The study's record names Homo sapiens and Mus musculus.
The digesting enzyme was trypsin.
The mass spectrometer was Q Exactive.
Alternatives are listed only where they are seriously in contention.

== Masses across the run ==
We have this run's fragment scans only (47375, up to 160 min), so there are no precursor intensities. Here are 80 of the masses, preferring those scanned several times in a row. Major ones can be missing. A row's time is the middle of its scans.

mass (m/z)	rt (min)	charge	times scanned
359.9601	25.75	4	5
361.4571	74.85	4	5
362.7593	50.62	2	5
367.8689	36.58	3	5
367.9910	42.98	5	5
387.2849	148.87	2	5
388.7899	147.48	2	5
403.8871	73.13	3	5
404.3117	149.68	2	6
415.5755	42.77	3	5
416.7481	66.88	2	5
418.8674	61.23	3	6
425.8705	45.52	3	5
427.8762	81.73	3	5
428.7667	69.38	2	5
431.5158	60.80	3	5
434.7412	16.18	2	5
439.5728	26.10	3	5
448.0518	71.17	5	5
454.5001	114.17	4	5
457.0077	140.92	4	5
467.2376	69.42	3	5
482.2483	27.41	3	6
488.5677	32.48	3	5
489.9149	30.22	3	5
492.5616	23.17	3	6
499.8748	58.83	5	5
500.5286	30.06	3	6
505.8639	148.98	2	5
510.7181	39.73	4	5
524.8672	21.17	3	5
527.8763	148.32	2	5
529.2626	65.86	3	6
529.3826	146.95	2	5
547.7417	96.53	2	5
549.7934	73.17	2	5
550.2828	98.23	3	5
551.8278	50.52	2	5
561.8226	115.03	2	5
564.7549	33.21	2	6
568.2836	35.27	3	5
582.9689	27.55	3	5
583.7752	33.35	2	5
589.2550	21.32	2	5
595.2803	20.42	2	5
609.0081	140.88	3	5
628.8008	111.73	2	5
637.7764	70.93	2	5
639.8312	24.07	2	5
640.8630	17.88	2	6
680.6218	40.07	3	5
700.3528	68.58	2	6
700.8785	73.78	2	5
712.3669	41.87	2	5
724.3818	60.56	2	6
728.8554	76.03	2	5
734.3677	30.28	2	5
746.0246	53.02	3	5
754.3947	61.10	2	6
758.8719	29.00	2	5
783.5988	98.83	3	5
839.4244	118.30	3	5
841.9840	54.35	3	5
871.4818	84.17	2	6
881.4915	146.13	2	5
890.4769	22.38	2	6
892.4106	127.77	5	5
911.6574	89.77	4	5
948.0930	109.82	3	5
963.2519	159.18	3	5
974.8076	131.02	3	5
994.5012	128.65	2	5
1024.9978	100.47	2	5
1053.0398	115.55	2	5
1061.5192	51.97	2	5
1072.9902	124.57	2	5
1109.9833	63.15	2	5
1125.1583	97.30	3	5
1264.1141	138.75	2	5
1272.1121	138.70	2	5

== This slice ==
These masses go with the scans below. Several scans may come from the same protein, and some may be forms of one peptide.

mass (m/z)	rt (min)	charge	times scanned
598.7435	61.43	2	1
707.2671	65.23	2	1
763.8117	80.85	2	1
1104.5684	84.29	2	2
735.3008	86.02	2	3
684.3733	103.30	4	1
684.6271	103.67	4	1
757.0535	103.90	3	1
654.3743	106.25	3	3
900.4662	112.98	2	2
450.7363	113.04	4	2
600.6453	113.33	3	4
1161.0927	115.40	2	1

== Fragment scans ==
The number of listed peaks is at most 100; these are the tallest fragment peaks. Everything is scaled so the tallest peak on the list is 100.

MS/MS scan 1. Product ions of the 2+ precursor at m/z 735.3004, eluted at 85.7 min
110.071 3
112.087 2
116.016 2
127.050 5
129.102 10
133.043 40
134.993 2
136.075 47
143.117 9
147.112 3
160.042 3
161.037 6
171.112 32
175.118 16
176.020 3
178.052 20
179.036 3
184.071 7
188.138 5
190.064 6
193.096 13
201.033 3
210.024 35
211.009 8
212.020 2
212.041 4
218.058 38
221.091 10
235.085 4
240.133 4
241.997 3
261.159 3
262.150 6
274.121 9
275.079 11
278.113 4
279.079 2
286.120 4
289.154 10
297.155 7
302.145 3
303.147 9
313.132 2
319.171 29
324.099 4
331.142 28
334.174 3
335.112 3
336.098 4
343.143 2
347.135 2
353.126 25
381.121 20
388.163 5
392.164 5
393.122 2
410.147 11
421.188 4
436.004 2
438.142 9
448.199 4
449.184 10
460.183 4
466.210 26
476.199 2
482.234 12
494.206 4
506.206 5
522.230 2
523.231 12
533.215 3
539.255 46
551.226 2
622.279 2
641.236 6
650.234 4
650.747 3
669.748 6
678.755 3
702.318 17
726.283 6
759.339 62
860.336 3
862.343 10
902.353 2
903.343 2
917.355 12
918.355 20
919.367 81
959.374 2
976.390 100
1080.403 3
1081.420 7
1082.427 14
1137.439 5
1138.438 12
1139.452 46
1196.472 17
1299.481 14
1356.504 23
Hits: {"GLGCGYGYGCGYGSR": "highly likely"}
Protein: Keratin-associated protein 6-5 (Krtap6-5, Q925H3, Mus musculus) (or a close relative), a common contaminant
Marked peaks: 112.09 (immonium R-NH3), 136.08 (immonium Y), 143.12 (a2), 171.11 (b2), 175.12 (y1), 218.06 (GCG internal), 262.15 (y2), 274.12 (LGC internal), 278.11 (GYG internal), 302.15 (y3-NH3), 303.15 (a4), 313.13 (b4-H2O), 319.17 (y3), 324.10 (CGY internal), 331.14 (b4), 381.12 (GCGY internal), 388.16 (b5), 460.18 (y9++), 482.23 (y4), 522.23 (y5-NH3), 523.23 (a6), 533.22 (b6-H2O), 539.26 (y5), 551.23 (b6), 641.24 (y13-H2O++), 862.34 (y8), 919.37 (y9), 1082.43 (y10), 1139.45 (y11), 1299.48 (y13)

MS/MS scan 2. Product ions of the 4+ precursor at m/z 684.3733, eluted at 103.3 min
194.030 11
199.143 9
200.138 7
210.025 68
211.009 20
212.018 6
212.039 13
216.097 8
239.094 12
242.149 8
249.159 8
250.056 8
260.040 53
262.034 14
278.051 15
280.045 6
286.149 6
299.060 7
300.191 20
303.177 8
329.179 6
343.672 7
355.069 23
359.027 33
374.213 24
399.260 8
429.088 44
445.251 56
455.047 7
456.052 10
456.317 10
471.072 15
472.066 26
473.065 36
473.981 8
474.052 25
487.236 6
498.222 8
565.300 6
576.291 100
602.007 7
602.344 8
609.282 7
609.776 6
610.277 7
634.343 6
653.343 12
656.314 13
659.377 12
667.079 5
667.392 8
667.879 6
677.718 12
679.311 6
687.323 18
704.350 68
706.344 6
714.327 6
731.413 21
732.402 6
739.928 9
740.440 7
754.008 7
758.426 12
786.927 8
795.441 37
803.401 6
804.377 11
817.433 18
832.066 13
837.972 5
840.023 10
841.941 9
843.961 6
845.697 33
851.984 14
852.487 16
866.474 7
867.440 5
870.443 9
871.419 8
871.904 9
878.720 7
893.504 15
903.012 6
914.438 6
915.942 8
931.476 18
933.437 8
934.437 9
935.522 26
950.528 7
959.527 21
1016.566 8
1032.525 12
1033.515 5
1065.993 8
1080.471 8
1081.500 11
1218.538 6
Hits: {"SVLVKQTIAHQQQQLTNLQMAAQR": "almost certain"}
Protein: a variant or close relative of Poly(U)-binding-splicing factor PUF60 (PUF60, Q9UHX1, Homo sapiens)
Marked peaks: 286.15 (y2-NH3), 300.19 (b3), 303.18 (y2), 329.18 (LTN internal), 374.21 (y3), 399.26 (b4), 445.25 (y4), 576.29 (y5), 602.01 (b16+++), 602.34 (b16+++ M+1), 677.72 (b18+++), 687.32 (y6-NH3), 704.35 (y6), 731.41 (b13++), 786.93 (b14-NH3++), 795.44 (b14++), 817.43 (y7), 851.98 (b15++), 852.49 (b15++ M+1), 893.50 (b16-H2O++), 931.48 (y8), 950.53 (b17-H2O++), 959.53 (b17++), 1032.53 (y9)

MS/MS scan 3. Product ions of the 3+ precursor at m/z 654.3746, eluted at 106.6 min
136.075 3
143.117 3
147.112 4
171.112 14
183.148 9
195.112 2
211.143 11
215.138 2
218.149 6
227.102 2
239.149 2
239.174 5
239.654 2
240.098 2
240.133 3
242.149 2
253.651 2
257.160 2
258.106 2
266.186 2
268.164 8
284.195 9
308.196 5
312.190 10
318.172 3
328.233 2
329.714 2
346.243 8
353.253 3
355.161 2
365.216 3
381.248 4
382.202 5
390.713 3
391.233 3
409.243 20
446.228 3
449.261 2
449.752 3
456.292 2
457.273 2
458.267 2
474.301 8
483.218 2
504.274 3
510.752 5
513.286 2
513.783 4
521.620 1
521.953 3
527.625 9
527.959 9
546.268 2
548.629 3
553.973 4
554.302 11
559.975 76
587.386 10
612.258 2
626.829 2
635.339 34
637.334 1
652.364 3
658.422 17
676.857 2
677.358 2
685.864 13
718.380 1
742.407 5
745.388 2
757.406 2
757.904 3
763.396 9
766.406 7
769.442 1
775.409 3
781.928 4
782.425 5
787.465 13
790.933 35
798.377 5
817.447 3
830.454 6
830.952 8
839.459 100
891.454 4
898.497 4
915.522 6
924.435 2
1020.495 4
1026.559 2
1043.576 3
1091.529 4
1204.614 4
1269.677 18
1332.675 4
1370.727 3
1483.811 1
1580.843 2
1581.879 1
Hits: {"LGLPPLTPEQQEALQKAK": "almost certain"}
Protein: Poly(U)-binding-splicing factor PUF60 (PUF60, Q9UHX1, Homo sapiens)
Marked peaks: 143.12 (a2), 147.11 (y1), 171.11 (b2), 183.15 (LP-CO internal), 195.11 (PP internal), 211.14 (LP internal), 215.14 (LT internal), 218.15 (y2), 227.10 (PE internal), 240.10 (EQ-H2O internal), 242.15 (LQ internal), 257.16 (QK internal), 258.11 (EQ internal), 266.19 (b3-H2O), 268.16 (GLP internal), 284.20 (b3), 308.20 (LPP internal), 312.19 (PLT internal), 328.23 (y3-H2O), 329.71 (y6++), 346.24 (y3), 353.25 (a4), 355.16 (PEQ internal), 365.22 (GLPP internal), 381.25 (b4), 409.24 (PPLT internal), 449.26 (y8-H2O++), 449.75 (y8-NH3++), 456.29 (y4-H2O), 457.27 (y4-NH3), 458.27 (y8++), 474.30 (y4), 483.22 (PEQQ internal), 513.29 (y9-H2O++), 513.78 (y9-NH3++), 559.98 (y15+++), 587.39 (y5), 612.26 (PEQQE internal), 626.83 (y11-NH3++), 635.34 (y11++), 658.42 (y6), 676.86 (y12-H2O++), 677.36 (y12-NH3++), 685.86 (y12++), 742.41 (y13++), 781.93 (y14-H2O++), 782.43 (y14-NH3++), 787.47 (y7), 790.93 (y14++), 830.45 (y15-H2O++), 830.95 (y15-NH3++), 839.46 (y15++), 898.50 (y8-NH3), 915.52 (y8), 1026.56 (y9-NH3), 1043.58 (y9), 1269.68 (y11), 1370.73 (y12), 1483.81 (y13)

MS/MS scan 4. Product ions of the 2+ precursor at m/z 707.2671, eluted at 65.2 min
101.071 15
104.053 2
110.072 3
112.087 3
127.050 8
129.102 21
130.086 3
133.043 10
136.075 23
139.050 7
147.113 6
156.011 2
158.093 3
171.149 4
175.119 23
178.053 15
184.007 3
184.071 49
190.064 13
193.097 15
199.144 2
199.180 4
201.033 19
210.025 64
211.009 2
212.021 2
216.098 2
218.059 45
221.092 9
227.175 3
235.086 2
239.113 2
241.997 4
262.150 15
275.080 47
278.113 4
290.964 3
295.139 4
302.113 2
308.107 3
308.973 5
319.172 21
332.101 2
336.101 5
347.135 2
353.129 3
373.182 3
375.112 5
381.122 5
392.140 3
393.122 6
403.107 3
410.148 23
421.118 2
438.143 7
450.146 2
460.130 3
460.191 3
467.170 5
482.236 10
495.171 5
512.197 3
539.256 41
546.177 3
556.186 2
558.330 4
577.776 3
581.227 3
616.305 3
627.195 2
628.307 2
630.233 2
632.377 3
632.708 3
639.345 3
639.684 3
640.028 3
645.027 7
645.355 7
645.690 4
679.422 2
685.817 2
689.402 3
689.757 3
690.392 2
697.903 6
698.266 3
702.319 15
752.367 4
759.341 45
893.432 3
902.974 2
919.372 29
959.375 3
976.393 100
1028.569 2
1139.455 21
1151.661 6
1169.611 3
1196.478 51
Relative to scan 1, this peptide measures about 56.07 Da lighter. Shared peaks include that scan's y1, y2, y3, y4 and y5. Moved by the same mass: that scan's b4 to 275.08 (b3 here).
Hits: {"GC[+57.0215]GYGYGC[+57.0215]GYGSR": "almost certain"}
Protein: Keratin-associated protein 6-5 (Krtap6-5, Q925H3, Mus musculus) (or a close relative), a common contaminant
Marked peaks: 112.09 (immonium R-NH3), 133.04 (immonium C(cam)), 136.08 (immonium Y), 158.09 (y1-NH3), 175.12 (y1), 190.06 (a2), 193.10 (GY-CO internal), 218.06 (b2), 221.09 (GY internal), 262.15 (y2), 275.08 (b3), 278.11 (GYG internal), 319.17 (y3), 381.12 (C[+57.0215]GY internal), 410.15 (a4), 438.14 (b4), 460.19 (y8++), 482.24 (y4), 539.26 (y5), 698.27 (precursor-H2O++), 919.37 (y8), 959.38 (y9-NH3), 976.39 (y9), 1139.46 (y10), 1196.48 (y11)

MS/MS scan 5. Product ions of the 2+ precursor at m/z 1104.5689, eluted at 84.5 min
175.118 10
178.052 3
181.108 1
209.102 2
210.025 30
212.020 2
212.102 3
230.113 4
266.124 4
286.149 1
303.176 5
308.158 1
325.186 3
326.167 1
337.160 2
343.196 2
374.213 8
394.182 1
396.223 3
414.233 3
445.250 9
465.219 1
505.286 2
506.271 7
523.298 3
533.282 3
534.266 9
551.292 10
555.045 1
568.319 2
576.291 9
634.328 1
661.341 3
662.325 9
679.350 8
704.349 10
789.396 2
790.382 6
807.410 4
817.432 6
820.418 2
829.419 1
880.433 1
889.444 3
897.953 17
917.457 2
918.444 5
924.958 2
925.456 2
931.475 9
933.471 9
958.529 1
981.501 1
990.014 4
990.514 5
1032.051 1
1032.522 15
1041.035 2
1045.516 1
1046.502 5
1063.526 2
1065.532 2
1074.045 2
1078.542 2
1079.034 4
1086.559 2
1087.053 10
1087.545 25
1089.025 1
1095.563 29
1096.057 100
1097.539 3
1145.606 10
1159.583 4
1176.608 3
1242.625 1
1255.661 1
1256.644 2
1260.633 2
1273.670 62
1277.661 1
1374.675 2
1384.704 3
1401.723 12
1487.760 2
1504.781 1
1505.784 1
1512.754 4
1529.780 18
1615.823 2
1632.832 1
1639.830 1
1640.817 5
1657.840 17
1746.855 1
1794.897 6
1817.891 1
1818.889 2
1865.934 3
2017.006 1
Compared with scan 2, the neutral mass is about 526.34 Da lighter. Recurring here: scan 2's y2, y3, y4, y5, y6, y7, y8 and y9.
Hits: {"QTIAHQQQQLTNLQMAAQR": "almost certain"}
Protein: a variant or close relative of Poly(U)-binding-splicing factor PUF60 (PUF60, Q9UHX1, Homo sapiens)
Marked peaks: 175.12 (y1), 181.11 (AH-CO internal), 209.10 (AH internal), 212.10 (b2-H2O), 230.11 (b2), 266.12 (HQ internal), 286.15 (y2-NH3), 303.18 (y2), 325.19 (b3-H2O), 326.17 (b3-NH3), 337.16 (AHQ internal), 343.20 (b3), 374.21 (y3), 394.18 (HQQ internal), 396.22 (b4-H2O), 414.23 (b4), 445.25 (y4), 465.22 (AHQQ internal), 523.30 (a5), 533.28 (b5-H2O), 534.27 (b5-NH3), 551.29 (b5), 576.29 (y5), 661.34 (b6-H2O), 662.33 (b6-NH3), 679.35 (b6), 704.35 (y6), 789.40 (b7-H2O), 790.38 (b7-NH3), 807.41 (b7), 817.43 (y7), 820.42 (y14-H2O++), 829.42 (y14++), 889.44 (y15-NH3++), 897.95 (y15++), 917.46 (b8-H2O), 918.44 (b8-NH3), 924.96 (y16-NH3++), 925.46 (y16-NH3++ M+1), 931.48 (y8), 933.47 (y16++), 981.50 (y17-NH3++), 990.01 (y17++), 990.51 (y17++ M+1), 1032.52 (y9), 1045.52 (b9-H2O), 1046.50 (b9-NH3), 1063.53 (b9), 1095.56 (precursor-H2O++), 1096.06 (precursor-NH3++), 1145.61 (y10), 1159.58 (b10-NH3), 1176.61 (b10), 1255.66 (y11-H2O), 1256.64 (y11-NH3), 1260.63 (b11-NH3), 1273.67 (y11), 1277.66 (b11), 1374.68 (b12-NH3), 1384.70 (y12-NH3), 1401.72 (y12), 1487.76 (b13-NH3), 1504.78 (b13), 1505.78 (b13 M+1), 1512.75 (y13-NH3), 1529.78 (y13), 1615.82 (b14-NH3), 1632.83 (b14), 1639.83 (y14-H2O), 1640.82 (y14-NH3), 1657.84 (y14), 1746.86 (b15-NH3), 1794.90 (y15), 1817.89 (b16-NH3), 1818.89 (b16-NH3 M+1), 1865.93 (y16)

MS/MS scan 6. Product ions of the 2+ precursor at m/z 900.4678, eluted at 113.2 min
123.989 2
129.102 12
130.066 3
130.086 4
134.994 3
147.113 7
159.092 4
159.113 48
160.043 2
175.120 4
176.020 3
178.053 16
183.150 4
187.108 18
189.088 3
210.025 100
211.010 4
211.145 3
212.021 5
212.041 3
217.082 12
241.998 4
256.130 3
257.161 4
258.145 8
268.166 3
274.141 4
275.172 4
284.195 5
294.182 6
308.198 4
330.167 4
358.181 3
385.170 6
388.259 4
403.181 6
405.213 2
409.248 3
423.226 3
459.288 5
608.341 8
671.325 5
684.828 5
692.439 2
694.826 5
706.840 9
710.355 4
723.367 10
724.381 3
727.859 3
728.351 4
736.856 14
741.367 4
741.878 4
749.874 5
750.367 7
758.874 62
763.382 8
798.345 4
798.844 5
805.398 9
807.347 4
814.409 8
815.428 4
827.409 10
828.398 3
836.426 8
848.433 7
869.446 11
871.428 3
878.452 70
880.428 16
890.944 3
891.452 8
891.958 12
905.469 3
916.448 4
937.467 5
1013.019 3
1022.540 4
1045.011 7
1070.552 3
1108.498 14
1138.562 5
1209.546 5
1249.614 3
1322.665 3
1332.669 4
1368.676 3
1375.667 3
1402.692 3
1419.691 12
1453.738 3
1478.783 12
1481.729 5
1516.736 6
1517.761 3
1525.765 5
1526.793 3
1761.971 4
Compared with scan 3, this peptide measures about 161.18 Da lighter. The peaks in common include scan 3's b3 and y1. Moved by the same mass, divided by the ion's charge: that scan's y11 to 1108.50 (y9 here), y12 to 1209.55 (y10 here), y14++ to 710.36 (y12++ here), y15++ to 758.87 (y13++ here).
Hits: {"LGLPPLTPEQQEALQK, carrying a potassium ion in place of a proton (+37.956 Da) at an undetermined site": "highly likely"}
Protein: Poly(U)-binding-splicing factor PUF60 (PUF60, Q9UHX1, Homo sapiens)
Marked peaks: 129.10 (y1-H2O), 130.09 (y1-NH3), 147.11 (y1), 257.16 (y2-H2O), 258.15 (y2-NH3), 268.17 (GLP internal), 275.17 (y2), 284.20 (b3), 308.20 (LPP internal), 388.26 (y3), 409.25 (PPLT internal), 459.29 (y4), 692.44 (b7), 710.36 (y12++), 749.87 (y13-H2O++), 750.37 (y13-NH3++), 758.87 (y13++), 815.43 (y14++), 827.41 (y7-NH3), 891.45 (precursor-H2O++), 891.96 (precursor-NH3++), 1108.50 (y9), 1209.55 (y10), 1419.69 (y12), 1516.74 (y13), 1525.77 (b14)

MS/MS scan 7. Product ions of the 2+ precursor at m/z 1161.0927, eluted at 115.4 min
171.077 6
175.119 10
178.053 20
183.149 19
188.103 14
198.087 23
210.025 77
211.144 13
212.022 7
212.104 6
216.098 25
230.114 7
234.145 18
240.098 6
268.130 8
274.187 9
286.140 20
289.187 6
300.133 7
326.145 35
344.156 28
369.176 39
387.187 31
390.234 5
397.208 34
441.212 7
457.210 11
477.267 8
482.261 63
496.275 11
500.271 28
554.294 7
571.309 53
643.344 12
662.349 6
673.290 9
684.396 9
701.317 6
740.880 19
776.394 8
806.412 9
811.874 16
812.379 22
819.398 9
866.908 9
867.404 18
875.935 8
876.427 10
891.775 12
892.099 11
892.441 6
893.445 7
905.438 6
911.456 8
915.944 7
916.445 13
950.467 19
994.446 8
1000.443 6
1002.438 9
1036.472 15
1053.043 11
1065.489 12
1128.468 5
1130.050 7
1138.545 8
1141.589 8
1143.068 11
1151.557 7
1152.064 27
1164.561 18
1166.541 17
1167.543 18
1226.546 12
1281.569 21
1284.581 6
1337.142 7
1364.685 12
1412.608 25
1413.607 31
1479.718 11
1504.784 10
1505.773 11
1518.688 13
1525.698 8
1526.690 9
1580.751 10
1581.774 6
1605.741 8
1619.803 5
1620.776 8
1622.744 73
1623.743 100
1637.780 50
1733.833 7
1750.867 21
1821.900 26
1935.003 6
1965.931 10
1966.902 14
Hits: {"[+42.0106]-ATATIALGTDSIKMENGQSTAAK": "almost certain"}
Protein: a variant or close relative of Poly(U)-binding-splicing factor PUF60 (PUF60, Q9UHX1, Homo sapiens)
Marked peaks: 268.13 (b3-H2O), 286.14 (b3), 289.19 (y3), 300.13 (NGQ internal), 369.18 (b4-H2O), 387.19 (b4), 390.23 (y4), 477.27 (y5), 482.26 (b5-H2O), 500.27 (b5), 571.31 (b6), 662.35 (y7), 684.40 (b7), 776.39 (y8), 819.40 (y16++), 875.94 (y17++), 905.44 (y9), 911.46 (y18++), 1036.47 (y10), 1164.56 (y11), 1364.69 (y13), 1479.72 (y14), 1580.75 (y15), 1637.78 (y16), 1733.83 (y17-NH3), 1750.87 (y17), 1821.90 (y18), 1935.00 (y19)

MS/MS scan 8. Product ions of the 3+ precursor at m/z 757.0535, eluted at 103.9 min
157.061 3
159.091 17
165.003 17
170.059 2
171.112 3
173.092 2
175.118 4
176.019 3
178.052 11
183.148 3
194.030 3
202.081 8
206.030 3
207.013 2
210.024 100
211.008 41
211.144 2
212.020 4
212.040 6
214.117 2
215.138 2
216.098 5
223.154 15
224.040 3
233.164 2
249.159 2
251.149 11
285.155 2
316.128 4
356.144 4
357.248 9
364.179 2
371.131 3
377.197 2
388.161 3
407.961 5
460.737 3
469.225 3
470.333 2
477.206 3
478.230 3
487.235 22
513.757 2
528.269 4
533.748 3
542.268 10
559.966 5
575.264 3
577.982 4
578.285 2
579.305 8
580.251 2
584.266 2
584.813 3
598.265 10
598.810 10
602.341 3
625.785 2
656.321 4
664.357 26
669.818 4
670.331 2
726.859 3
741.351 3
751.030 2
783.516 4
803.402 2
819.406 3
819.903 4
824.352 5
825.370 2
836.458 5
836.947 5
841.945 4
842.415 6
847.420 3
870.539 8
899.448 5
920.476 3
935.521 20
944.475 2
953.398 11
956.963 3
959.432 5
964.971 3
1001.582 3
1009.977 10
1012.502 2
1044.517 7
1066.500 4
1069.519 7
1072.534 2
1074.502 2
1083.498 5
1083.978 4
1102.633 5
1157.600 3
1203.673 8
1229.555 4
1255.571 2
Hits: {"HIMSEPEEITTMSGQKLPLK": "highly likely"}
Protein: Cleavage and polyadenylation specificity factor subunit 3 (CPSF3, Q9UKF6, Homo sapiens)
Marked peaks: 223.15 (a2), 251.15 (b2), 356.14 (EPE internal), 357.25 (y3), 364.18 (b3-H2O), 469.23 (b4), 470.33 (y4), 477.21 (b8++), 533.75 (b9++), 575.26 (b10-H2O++), 580.25 (b5-H2O), 584.27 (b10++), 598.27 (b5), 602.34 (y11++), 625.79 (b11-H2O++), 783.52 (y7), 824.35 (b7), 836.46 (y15++), 870.54 (y8), 944.48 (y17++), 953.40 (b8), 956.96 (b17++), 1001.58 (y9), 1066.50 (b9), 1102.63 (y10), 1203.67 (y11)

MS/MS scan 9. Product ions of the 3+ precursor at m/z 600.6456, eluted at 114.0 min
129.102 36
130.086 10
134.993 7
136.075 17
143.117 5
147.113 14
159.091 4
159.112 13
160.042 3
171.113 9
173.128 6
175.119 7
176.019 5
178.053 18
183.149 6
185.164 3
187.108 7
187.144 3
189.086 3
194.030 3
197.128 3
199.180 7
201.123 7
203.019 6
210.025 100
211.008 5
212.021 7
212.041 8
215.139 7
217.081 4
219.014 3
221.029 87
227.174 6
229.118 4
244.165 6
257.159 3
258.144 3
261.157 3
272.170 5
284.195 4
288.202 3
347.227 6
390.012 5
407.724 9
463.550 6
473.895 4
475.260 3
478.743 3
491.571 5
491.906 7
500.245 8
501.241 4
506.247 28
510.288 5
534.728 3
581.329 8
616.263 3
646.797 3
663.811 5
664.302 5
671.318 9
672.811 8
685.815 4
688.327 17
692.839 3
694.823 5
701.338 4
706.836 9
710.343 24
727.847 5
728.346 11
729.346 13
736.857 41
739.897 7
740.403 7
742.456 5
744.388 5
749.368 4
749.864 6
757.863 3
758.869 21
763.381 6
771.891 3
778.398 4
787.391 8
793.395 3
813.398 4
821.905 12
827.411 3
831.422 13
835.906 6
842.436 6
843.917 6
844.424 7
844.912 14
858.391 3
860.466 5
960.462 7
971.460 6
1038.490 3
Hits: {"LGLPPLTPEQQEALQK plus a calcium ion in place of two protons (+37.947 Da), site not determined": "about even"}
Protein: Poly(U)-binding-splicing factor PUF60 (PUF60, Q9UHX1, Homo sapiens), if the peptide is right
Marked peaks: 129.10 (y1-H2O), 130.09 (y1-NH3), 143.12 (a2), 147.11 (y1), 171.11 (b2), 257.16 (y2-H2O), 258.14 (y2-NH3), 284.20 (b3), 506.25 (y13+++), 701.34 (y12-H2O++), 710.34 (y12++), 749.86 (y13-H2O++), 758.87 (y13++), 843.92 (y15++), 844.42 (y15++ M+1)

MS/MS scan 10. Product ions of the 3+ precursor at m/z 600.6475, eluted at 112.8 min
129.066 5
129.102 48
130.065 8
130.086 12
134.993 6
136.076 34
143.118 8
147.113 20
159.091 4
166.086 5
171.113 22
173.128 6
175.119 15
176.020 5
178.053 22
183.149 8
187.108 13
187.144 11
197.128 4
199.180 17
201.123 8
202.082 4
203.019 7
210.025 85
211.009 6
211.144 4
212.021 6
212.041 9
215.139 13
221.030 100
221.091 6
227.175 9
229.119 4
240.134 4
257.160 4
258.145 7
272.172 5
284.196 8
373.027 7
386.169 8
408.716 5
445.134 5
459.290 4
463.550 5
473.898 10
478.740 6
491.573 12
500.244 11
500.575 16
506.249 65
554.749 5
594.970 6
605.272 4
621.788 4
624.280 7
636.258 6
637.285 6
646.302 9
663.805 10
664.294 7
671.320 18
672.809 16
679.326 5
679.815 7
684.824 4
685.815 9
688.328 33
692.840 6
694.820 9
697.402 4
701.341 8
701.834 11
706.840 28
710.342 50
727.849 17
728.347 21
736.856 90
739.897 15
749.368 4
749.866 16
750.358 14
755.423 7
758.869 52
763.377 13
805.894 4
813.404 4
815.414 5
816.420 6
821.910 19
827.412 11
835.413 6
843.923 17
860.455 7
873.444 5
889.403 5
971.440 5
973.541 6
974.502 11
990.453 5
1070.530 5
Same neutral mass as scan 6, in a different charge state and at about the same time. The peaks in common include scan 6's b3, y1, y4, y12++, y13++ and y14++.
Hits: {"LGLPPLTPEQQEALQK, carrying a potassium ion in place of a proton (+37.956 Da) at an undetermined site": "highly likely"}
Protein: Poly(U)-binding-splicing factor PUF60 (PUF60, Q9UHX1, Homo sapiens)
Marked peaks: 129.10 (y1-H2O), 130.09 (y1-NH3), 143.12 (a2), 147.11 (y1), 171.11 (b2), 257.16 (y2-H2O), 258.15 (y2-NH3), 284.20 (b3), 459.29 (y4), 506.25 (y13+++), 554.75 (y9++), 594.97 (precursor-NH3+++), 605.27 (y10++), 701.34 (y12-H2O++), 701.83 (y12-NH3++), 710.34 (y12++), 749.87 (y13-H2O++), 750.36 (y13-NH3++), 758.87 (y13++), 815.41 (y14++), 827.41 (y7-NH3), 835.41 (y15-NH3++), 843.92 (y15++)

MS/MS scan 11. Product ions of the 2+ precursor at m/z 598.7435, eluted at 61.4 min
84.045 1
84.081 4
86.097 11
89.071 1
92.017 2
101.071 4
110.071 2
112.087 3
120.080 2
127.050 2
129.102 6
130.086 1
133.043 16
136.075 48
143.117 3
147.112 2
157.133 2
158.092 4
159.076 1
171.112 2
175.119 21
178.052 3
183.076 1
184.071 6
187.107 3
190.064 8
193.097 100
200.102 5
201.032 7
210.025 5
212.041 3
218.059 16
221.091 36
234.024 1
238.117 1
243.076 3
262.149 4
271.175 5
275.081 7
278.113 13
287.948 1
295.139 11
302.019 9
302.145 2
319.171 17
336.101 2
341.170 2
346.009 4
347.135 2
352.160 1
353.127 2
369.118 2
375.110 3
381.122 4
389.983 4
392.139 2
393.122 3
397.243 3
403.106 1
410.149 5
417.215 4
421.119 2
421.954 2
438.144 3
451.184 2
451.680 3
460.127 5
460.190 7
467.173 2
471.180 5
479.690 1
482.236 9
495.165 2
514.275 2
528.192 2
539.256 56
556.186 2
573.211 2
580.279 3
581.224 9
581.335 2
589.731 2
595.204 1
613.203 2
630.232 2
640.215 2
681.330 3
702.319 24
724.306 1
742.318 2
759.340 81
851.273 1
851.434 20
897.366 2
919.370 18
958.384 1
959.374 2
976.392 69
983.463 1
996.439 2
Against scan 4, the neutral mass is about 217.05 Da lighter. The peaks in common include that scan's y1, y2, y3, y4, y5, y8, y8++ and y9. Moved by the same mass: that scan's b4 to 221.09 (b2 here).
Hits: {"GYGYGC[+57.0215]GYGSR": "almost certain"}
Protein: Keratin-associated protein 6-5 (Krtap6-5, Q925H3, Mus musculus) (or a close relative), a common contaminant
Marked peaks: 112.09 (immonium R-NH3), 133.04 (immonium C(cam)), 136.08 (immonium Y), 158.09 (y1-NH3), 175.12 (y1), 190.06 (GC[+57.0215]-CO internal), 193.10 (a2), 218.06 (GC[+57.0215] internal), 221.09 (b2), 262.15 (y2), 275.08 (GC[+57.0215]G internal), 278.11 (b3), 302.15 (y3-NH3), 319.17 (y3), 381.12 (YGC[+57.0215] internal), 438.14 (GYGC[+57.0215] internal), 451.18 (y8-H2O++), 451.68 (y8-NH3++), 460.19 (y8++), 479.69 (y9-H2O++), 482.24 (y4), 539.26 (y5), 589.73 (precursor-H2O++), 640.22 (b6-H2O), 919.37 (y8), 958.38 (y9-H2O), 959.37 (y9-NH3), 976.39 (y9)

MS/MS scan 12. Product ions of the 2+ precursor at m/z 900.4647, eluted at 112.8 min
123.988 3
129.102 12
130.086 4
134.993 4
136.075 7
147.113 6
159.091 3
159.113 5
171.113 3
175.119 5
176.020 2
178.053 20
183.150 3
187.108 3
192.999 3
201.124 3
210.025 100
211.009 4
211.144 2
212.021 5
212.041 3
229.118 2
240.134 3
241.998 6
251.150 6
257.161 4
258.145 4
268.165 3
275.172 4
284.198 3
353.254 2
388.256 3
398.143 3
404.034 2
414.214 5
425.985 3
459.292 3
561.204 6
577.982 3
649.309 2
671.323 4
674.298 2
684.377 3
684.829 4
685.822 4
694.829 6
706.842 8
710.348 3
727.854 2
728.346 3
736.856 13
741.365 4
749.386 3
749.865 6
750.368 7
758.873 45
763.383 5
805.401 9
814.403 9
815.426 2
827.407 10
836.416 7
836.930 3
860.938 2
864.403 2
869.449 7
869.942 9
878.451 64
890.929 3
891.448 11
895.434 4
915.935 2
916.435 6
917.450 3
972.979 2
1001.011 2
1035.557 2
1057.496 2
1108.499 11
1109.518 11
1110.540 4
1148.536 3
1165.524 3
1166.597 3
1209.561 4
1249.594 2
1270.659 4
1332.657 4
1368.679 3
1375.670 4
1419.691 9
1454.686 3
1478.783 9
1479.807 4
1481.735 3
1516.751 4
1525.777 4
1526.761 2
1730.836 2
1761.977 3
The same neutral mass as scan 10, at another charge and at about the same time. A modification may sit on another residue here, which would move the fragments between the two sites. Shared peaks include that scan's b2, b3, y1, y4, y12++, y13++ and y14++.
Hits: {"LGLPPLTPEQQEALQK plus a calcium ion in place of two protons (+37.947 Da), site not determined": "highly likely"}
Protein: Poly(U)-binding-splicing factor PUF60 (PUF60, Q9UHX1, Homo sapiens)
Marked peaks: 129.10 (y1-H2O), 130.09 (y1-NH3), 147.11 (y1), 171.11 (b2), 257.16 (y2-H2O), 258.15 (y2-NH3), 268.17 (GLP internal), 275.17 (y2), 284.20 (b3), 388.26 (y3), 459.29 (y4), 710.35 (y12++), 749.87 (y13-H2O++), 750.37 (y13-NH3++), 758.87 (y13++), 815.43 (y14++), 891.45 (precursor-H2O++), 1108.50 (y9), 1209.56 (y10), 1419.69 (y12), 1516.75 (y13), 1525.78 (b14)

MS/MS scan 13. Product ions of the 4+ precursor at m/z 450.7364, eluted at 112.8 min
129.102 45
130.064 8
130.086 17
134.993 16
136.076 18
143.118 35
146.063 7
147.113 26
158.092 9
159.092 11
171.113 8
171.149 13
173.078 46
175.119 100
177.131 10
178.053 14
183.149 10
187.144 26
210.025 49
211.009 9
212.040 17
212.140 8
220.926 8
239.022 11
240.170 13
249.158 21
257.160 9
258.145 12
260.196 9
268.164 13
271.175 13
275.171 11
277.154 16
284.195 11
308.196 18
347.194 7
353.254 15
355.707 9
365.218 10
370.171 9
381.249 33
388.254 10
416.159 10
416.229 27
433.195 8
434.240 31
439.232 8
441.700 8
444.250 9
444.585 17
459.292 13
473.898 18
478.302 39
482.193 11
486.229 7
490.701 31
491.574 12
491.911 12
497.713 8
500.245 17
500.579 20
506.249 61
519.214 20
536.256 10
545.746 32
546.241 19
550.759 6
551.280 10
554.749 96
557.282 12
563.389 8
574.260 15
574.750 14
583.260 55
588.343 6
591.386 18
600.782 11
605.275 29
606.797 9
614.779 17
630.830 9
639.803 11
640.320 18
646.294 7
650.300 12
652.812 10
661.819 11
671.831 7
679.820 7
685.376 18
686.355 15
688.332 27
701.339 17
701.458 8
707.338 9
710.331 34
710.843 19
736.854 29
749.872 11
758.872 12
Same neutral mass as scan 12, in a different charge state and at about the same time. Recurring here: that scan's b2, b3, y1, y2, y3, y4 and y13++.
Hits: {"LGLPPLTPEQQEALQK with a calcium ion in place of two protons (+37.947 Da) (unlocalised)": "highly likely"}
Protein: Poly(U)-binding-splicing factor PUF60 (PUF60, Q9UHX1, Homo sapiens)
Marked peaks: 129.10 (y1-H2O), 130.09 (y1-NH3), 143.12 (a2), 147.11 (y1), 171.11 (b2), 257.16 (y2-H2O), 258.15 (y2-NH3), 268.16 (GLP internal), 275.17 (y2), 284.20 (b3), 308.20 (LPP internal), 353.25 (a4), 365.22 (GLPP internal), 381.25 (b4), 388.25 (y3), 459.29 (y4), 478.30 (b5), 497.71 (y8-NH3++), 545.75 (y9-H2O++), 546.24 (y9-NH3++), 554.75 (y9++), 563.39 (a6), 588.34 (y5), 591.39 (b6), 605.28 (y10++), 652.81 (y11-H2O++), 661.82 (y11++), 701.34 (y12-H2O++), 749.87 (y13-H2O++), 758.87 (y13++)

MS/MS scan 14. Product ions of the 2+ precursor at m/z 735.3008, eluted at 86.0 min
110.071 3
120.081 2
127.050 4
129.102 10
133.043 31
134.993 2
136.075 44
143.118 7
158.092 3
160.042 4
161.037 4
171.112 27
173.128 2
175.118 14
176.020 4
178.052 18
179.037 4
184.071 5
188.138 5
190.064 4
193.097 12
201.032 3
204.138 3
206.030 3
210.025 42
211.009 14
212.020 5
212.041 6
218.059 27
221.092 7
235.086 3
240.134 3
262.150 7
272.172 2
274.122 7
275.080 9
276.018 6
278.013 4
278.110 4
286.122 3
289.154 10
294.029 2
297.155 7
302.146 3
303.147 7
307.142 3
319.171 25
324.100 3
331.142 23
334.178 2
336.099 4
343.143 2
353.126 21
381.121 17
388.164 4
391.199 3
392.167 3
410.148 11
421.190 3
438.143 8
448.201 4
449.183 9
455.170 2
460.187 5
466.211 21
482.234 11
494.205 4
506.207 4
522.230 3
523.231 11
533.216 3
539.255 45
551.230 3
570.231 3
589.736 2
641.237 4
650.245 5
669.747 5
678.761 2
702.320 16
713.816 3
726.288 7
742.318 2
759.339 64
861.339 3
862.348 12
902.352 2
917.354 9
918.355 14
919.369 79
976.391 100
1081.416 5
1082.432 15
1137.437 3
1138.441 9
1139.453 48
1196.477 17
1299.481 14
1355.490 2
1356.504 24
The same precursor as scan 1 and at about the same time. Recurring here: that scan's y4, y5, y8, y9, y9++, y10, y11 and y13.
Hits: {"GLGCGYGYGCGYGSR": "highly likely", "GLCGGYGYGCGYGSR": "less likely"}
Two adjacent residues could be the other way round.
Protein: Keratin-associated protein 6-5 (Krtap6-5, Q925H3, Mus musculus) (or a close relative), a common contaminant
Marked peaks for the leading candidate: 136.08 (immonium Y), 143.12 (a2), 158.09 (y1-NH3), 171.11 (b2), 175.12 (y1), 218.06 (GCG internal), 262.15 (y2), 274.12 (LGC internal), 278.11 (GYG internal), 302.15 (y3-NH3), 303.15 (a4), 319.17 (y3), 324.10 (CGY internal), 331.14 (b4), 381.12 (GCGY internal), 388.16 (b5), 460.19 (y9++), 482.23 (y4), 522.23 (y5-NH3), 523.23 (a6), 533.22 (b6-H2O), 539.26 (y5), 551.23 (b6), 570.23 (y11++), 641.24 (y13-H2O++), 650.25 (y13++), 726.29 (precursor-H2O++), 862.35 (y8), 902.35 (y9-NH3), 919.37 (y9), 1082.43 (y10), 1139.45 (y11), 1299.48 (y13)

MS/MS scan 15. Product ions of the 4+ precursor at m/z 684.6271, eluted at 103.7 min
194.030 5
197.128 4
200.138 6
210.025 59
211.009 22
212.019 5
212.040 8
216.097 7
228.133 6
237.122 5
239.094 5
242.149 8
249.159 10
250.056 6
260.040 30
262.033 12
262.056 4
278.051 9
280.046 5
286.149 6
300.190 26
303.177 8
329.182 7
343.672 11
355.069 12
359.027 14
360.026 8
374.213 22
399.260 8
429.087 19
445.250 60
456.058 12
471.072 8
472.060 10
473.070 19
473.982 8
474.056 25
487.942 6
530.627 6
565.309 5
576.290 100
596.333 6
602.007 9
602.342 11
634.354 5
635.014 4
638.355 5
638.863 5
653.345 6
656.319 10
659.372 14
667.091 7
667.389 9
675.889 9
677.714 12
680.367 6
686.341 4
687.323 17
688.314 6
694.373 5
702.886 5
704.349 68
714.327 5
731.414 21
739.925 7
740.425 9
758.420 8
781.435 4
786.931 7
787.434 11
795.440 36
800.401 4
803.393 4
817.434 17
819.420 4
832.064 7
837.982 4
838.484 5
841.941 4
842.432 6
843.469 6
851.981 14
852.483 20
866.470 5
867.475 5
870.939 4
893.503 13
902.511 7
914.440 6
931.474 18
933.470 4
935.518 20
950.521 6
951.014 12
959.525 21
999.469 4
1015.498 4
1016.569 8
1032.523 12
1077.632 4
Hits: {"SVLVKQTIAHQQQQLTNLQMAAQR isolated at M+1": "almost certain"}
Protein: a variant or close relative of Poly(U)-binding-splicing factor PUF60 (PUF60, Q9UHX1, Homo sapiens)
Marked peaks: 200.14 (NL-CO internal), 216.10 (TN internal), 228.13 (NL internal), 242.15 (QL internal), 286.15 (y2-NH3), 300.19 (b3), 303.18 (y2), 329.18 (LTN internal), 374.21 (y3), 399.26 (b4), 445.25 (y4), 487.94 (b13+++), 530.63 (b14+++), 576.29 (y5), 602.01 (b16+++), 602.34 (b16+++ M+1), 677.71 (b18+++), 687.32 (y6-NH3), 704.35 (y6), 731.41 (b13++), 786.93 (b14-NH3++), 787.43 (b14-NH3++ M+1), 795.44 (b14++), 800.40 (y7-NH3), 817.43 (y7), 843.47 (b15-NH3++), 851.98 (b15++), 852.48 (b15++ M+1), 893.50 (b16-H2O++), 902.51 (b16++), 914.44 (y8-NH3), 931.47 (y8), 933.47 (y16++), 950.52 (b17-H2O++), 951.01 (b17-NH3++), 959.53 (b17++), 1015.50 (y9-NH3), 1032.52 (y9), 1077.63 (b10)

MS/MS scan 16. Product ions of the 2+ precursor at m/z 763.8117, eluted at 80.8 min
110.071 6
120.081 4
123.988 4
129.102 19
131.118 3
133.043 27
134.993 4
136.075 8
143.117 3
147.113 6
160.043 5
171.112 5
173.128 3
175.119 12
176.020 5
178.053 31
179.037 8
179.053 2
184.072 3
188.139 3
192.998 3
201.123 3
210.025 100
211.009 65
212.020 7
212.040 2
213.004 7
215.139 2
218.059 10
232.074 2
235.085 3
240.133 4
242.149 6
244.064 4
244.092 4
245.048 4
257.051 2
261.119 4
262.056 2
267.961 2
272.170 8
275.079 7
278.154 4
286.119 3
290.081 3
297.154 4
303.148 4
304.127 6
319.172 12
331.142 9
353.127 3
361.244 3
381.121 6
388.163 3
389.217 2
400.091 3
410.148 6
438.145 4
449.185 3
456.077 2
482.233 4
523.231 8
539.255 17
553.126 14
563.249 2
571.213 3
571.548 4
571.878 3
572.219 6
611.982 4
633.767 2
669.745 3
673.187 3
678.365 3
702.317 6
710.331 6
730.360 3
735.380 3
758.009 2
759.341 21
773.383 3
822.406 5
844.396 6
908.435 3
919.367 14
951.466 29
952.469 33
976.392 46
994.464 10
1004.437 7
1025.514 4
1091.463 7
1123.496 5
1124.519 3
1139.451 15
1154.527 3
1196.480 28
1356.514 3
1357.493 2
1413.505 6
Against scan 14, this peptide measures about 57.02 Da heavier. Recurring here: scan 14's y1, y3, y4 and y5. Shifted by that mass: scan 14's b4 to 388.16, y8 to 919.37, y9 to 976.39, y10 to 1139.45, y11 to 1196.48.
Hits: {"LGC[+57.0215]GYGYGC[+57.0215]GYGSR": "almost certain"}
Protein: Keratin-associated protein 6-5 (Krtap6-5, Q925H3, Mus musculus) (or a close relative), a common contaminant
Marked peaks: 133.04 (immonium C(cam)), 136.08 (immonium Y), 143.12 (a2), 171.11 (b2), 175.12 (y1), 275.08 (GC[+57.0215]G internal), 303.15 (a3), 319.17 (y3), 331.14 (b3), 381.12 (C[+57.0215]GY internal), 388.16 (b4), 438.15 (GC[+57.0215]GY internal), 482.23 (y4), 539.26 (y5), 669.75 (y12-H2O++), 919.37 (y8), 976.39 (y9), 1139.45 (y10), 1196.48 (y11), 1356.51 (y12)

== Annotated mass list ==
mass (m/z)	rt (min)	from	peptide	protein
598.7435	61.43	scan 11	GYGYGC[+57.0215]GYGSR	Krtap6-5 of Mus musculus (or a close relative), a contaminant
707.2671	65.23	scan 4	GC[+57.0215]GYGYGC[+57.0215]GYGSR	Krtap6-5 of Mus musculus (or a close relative), a contaminant
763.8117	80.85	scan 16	LGC[+57.0215]GYGYGC[+57.0215]GYGSR	Krtap6-5 of Mus musculus (or a close relative), a contaminant
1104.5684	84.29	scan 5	QTIAHQQQQLTNLQMAAQR	a variant or close relative of PUF60
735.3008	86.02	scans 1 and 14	GLGCGYGYGCGYGSR	Krtap6-5 of Mus musculus (or a close relative), a contaminant
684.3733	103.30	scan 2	SVLVKQTIAHQQQQLTNLQMAAQR	a variant or close relative of PUF60
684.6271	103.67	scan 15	SVLVKQTIAHQQQQLTNLQMAAQR isolated at M+1	a variant or close relative of PUF60
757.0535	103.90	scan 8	HIMSEPEEITTMSGQKLPLK	CPSF3
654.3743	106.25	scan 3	LGLPPLTPEQQEALQKAK	PUF60
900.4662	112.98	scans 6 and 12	LGLPPLTPEQQEALQK with a potassium ion in place of a proton (+37.956 Da); the site is not settled	PUF60
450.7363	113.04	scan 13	LGLPPLTPEQQEALQK and a calcium ion in place of two protons (+37.947 Da), position not fixed by the fragments	PUF60
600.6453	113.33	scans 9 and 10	LGLPPLTPEQQEALQK with a potassium ion in place of a proton (+37.956 Da); the site is not settled	PUF60
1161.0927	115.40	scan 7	[+42.0106]-ATATIALGTDSIKMENGQSTAAK	a variant or close relative of PUF60

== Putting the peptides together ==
- Scans 1, 4, 11, 14 and 16: 4 peptides of Keratin-associated protein 6-5 (Krtap6-5, Q925H3, Mus musculus), a common contaminant. These scans cover residues 43-57 of its 78 residues.
- Scans 2, 3, 5, 6, 7, 10, 12, 13 and 15: 5 peptides of Poly(U)-binding-splicing factor PUF60 (PUF60, Q9UHX1, Homo sapiens) or of its close relatives. Scan 9 may belong here too.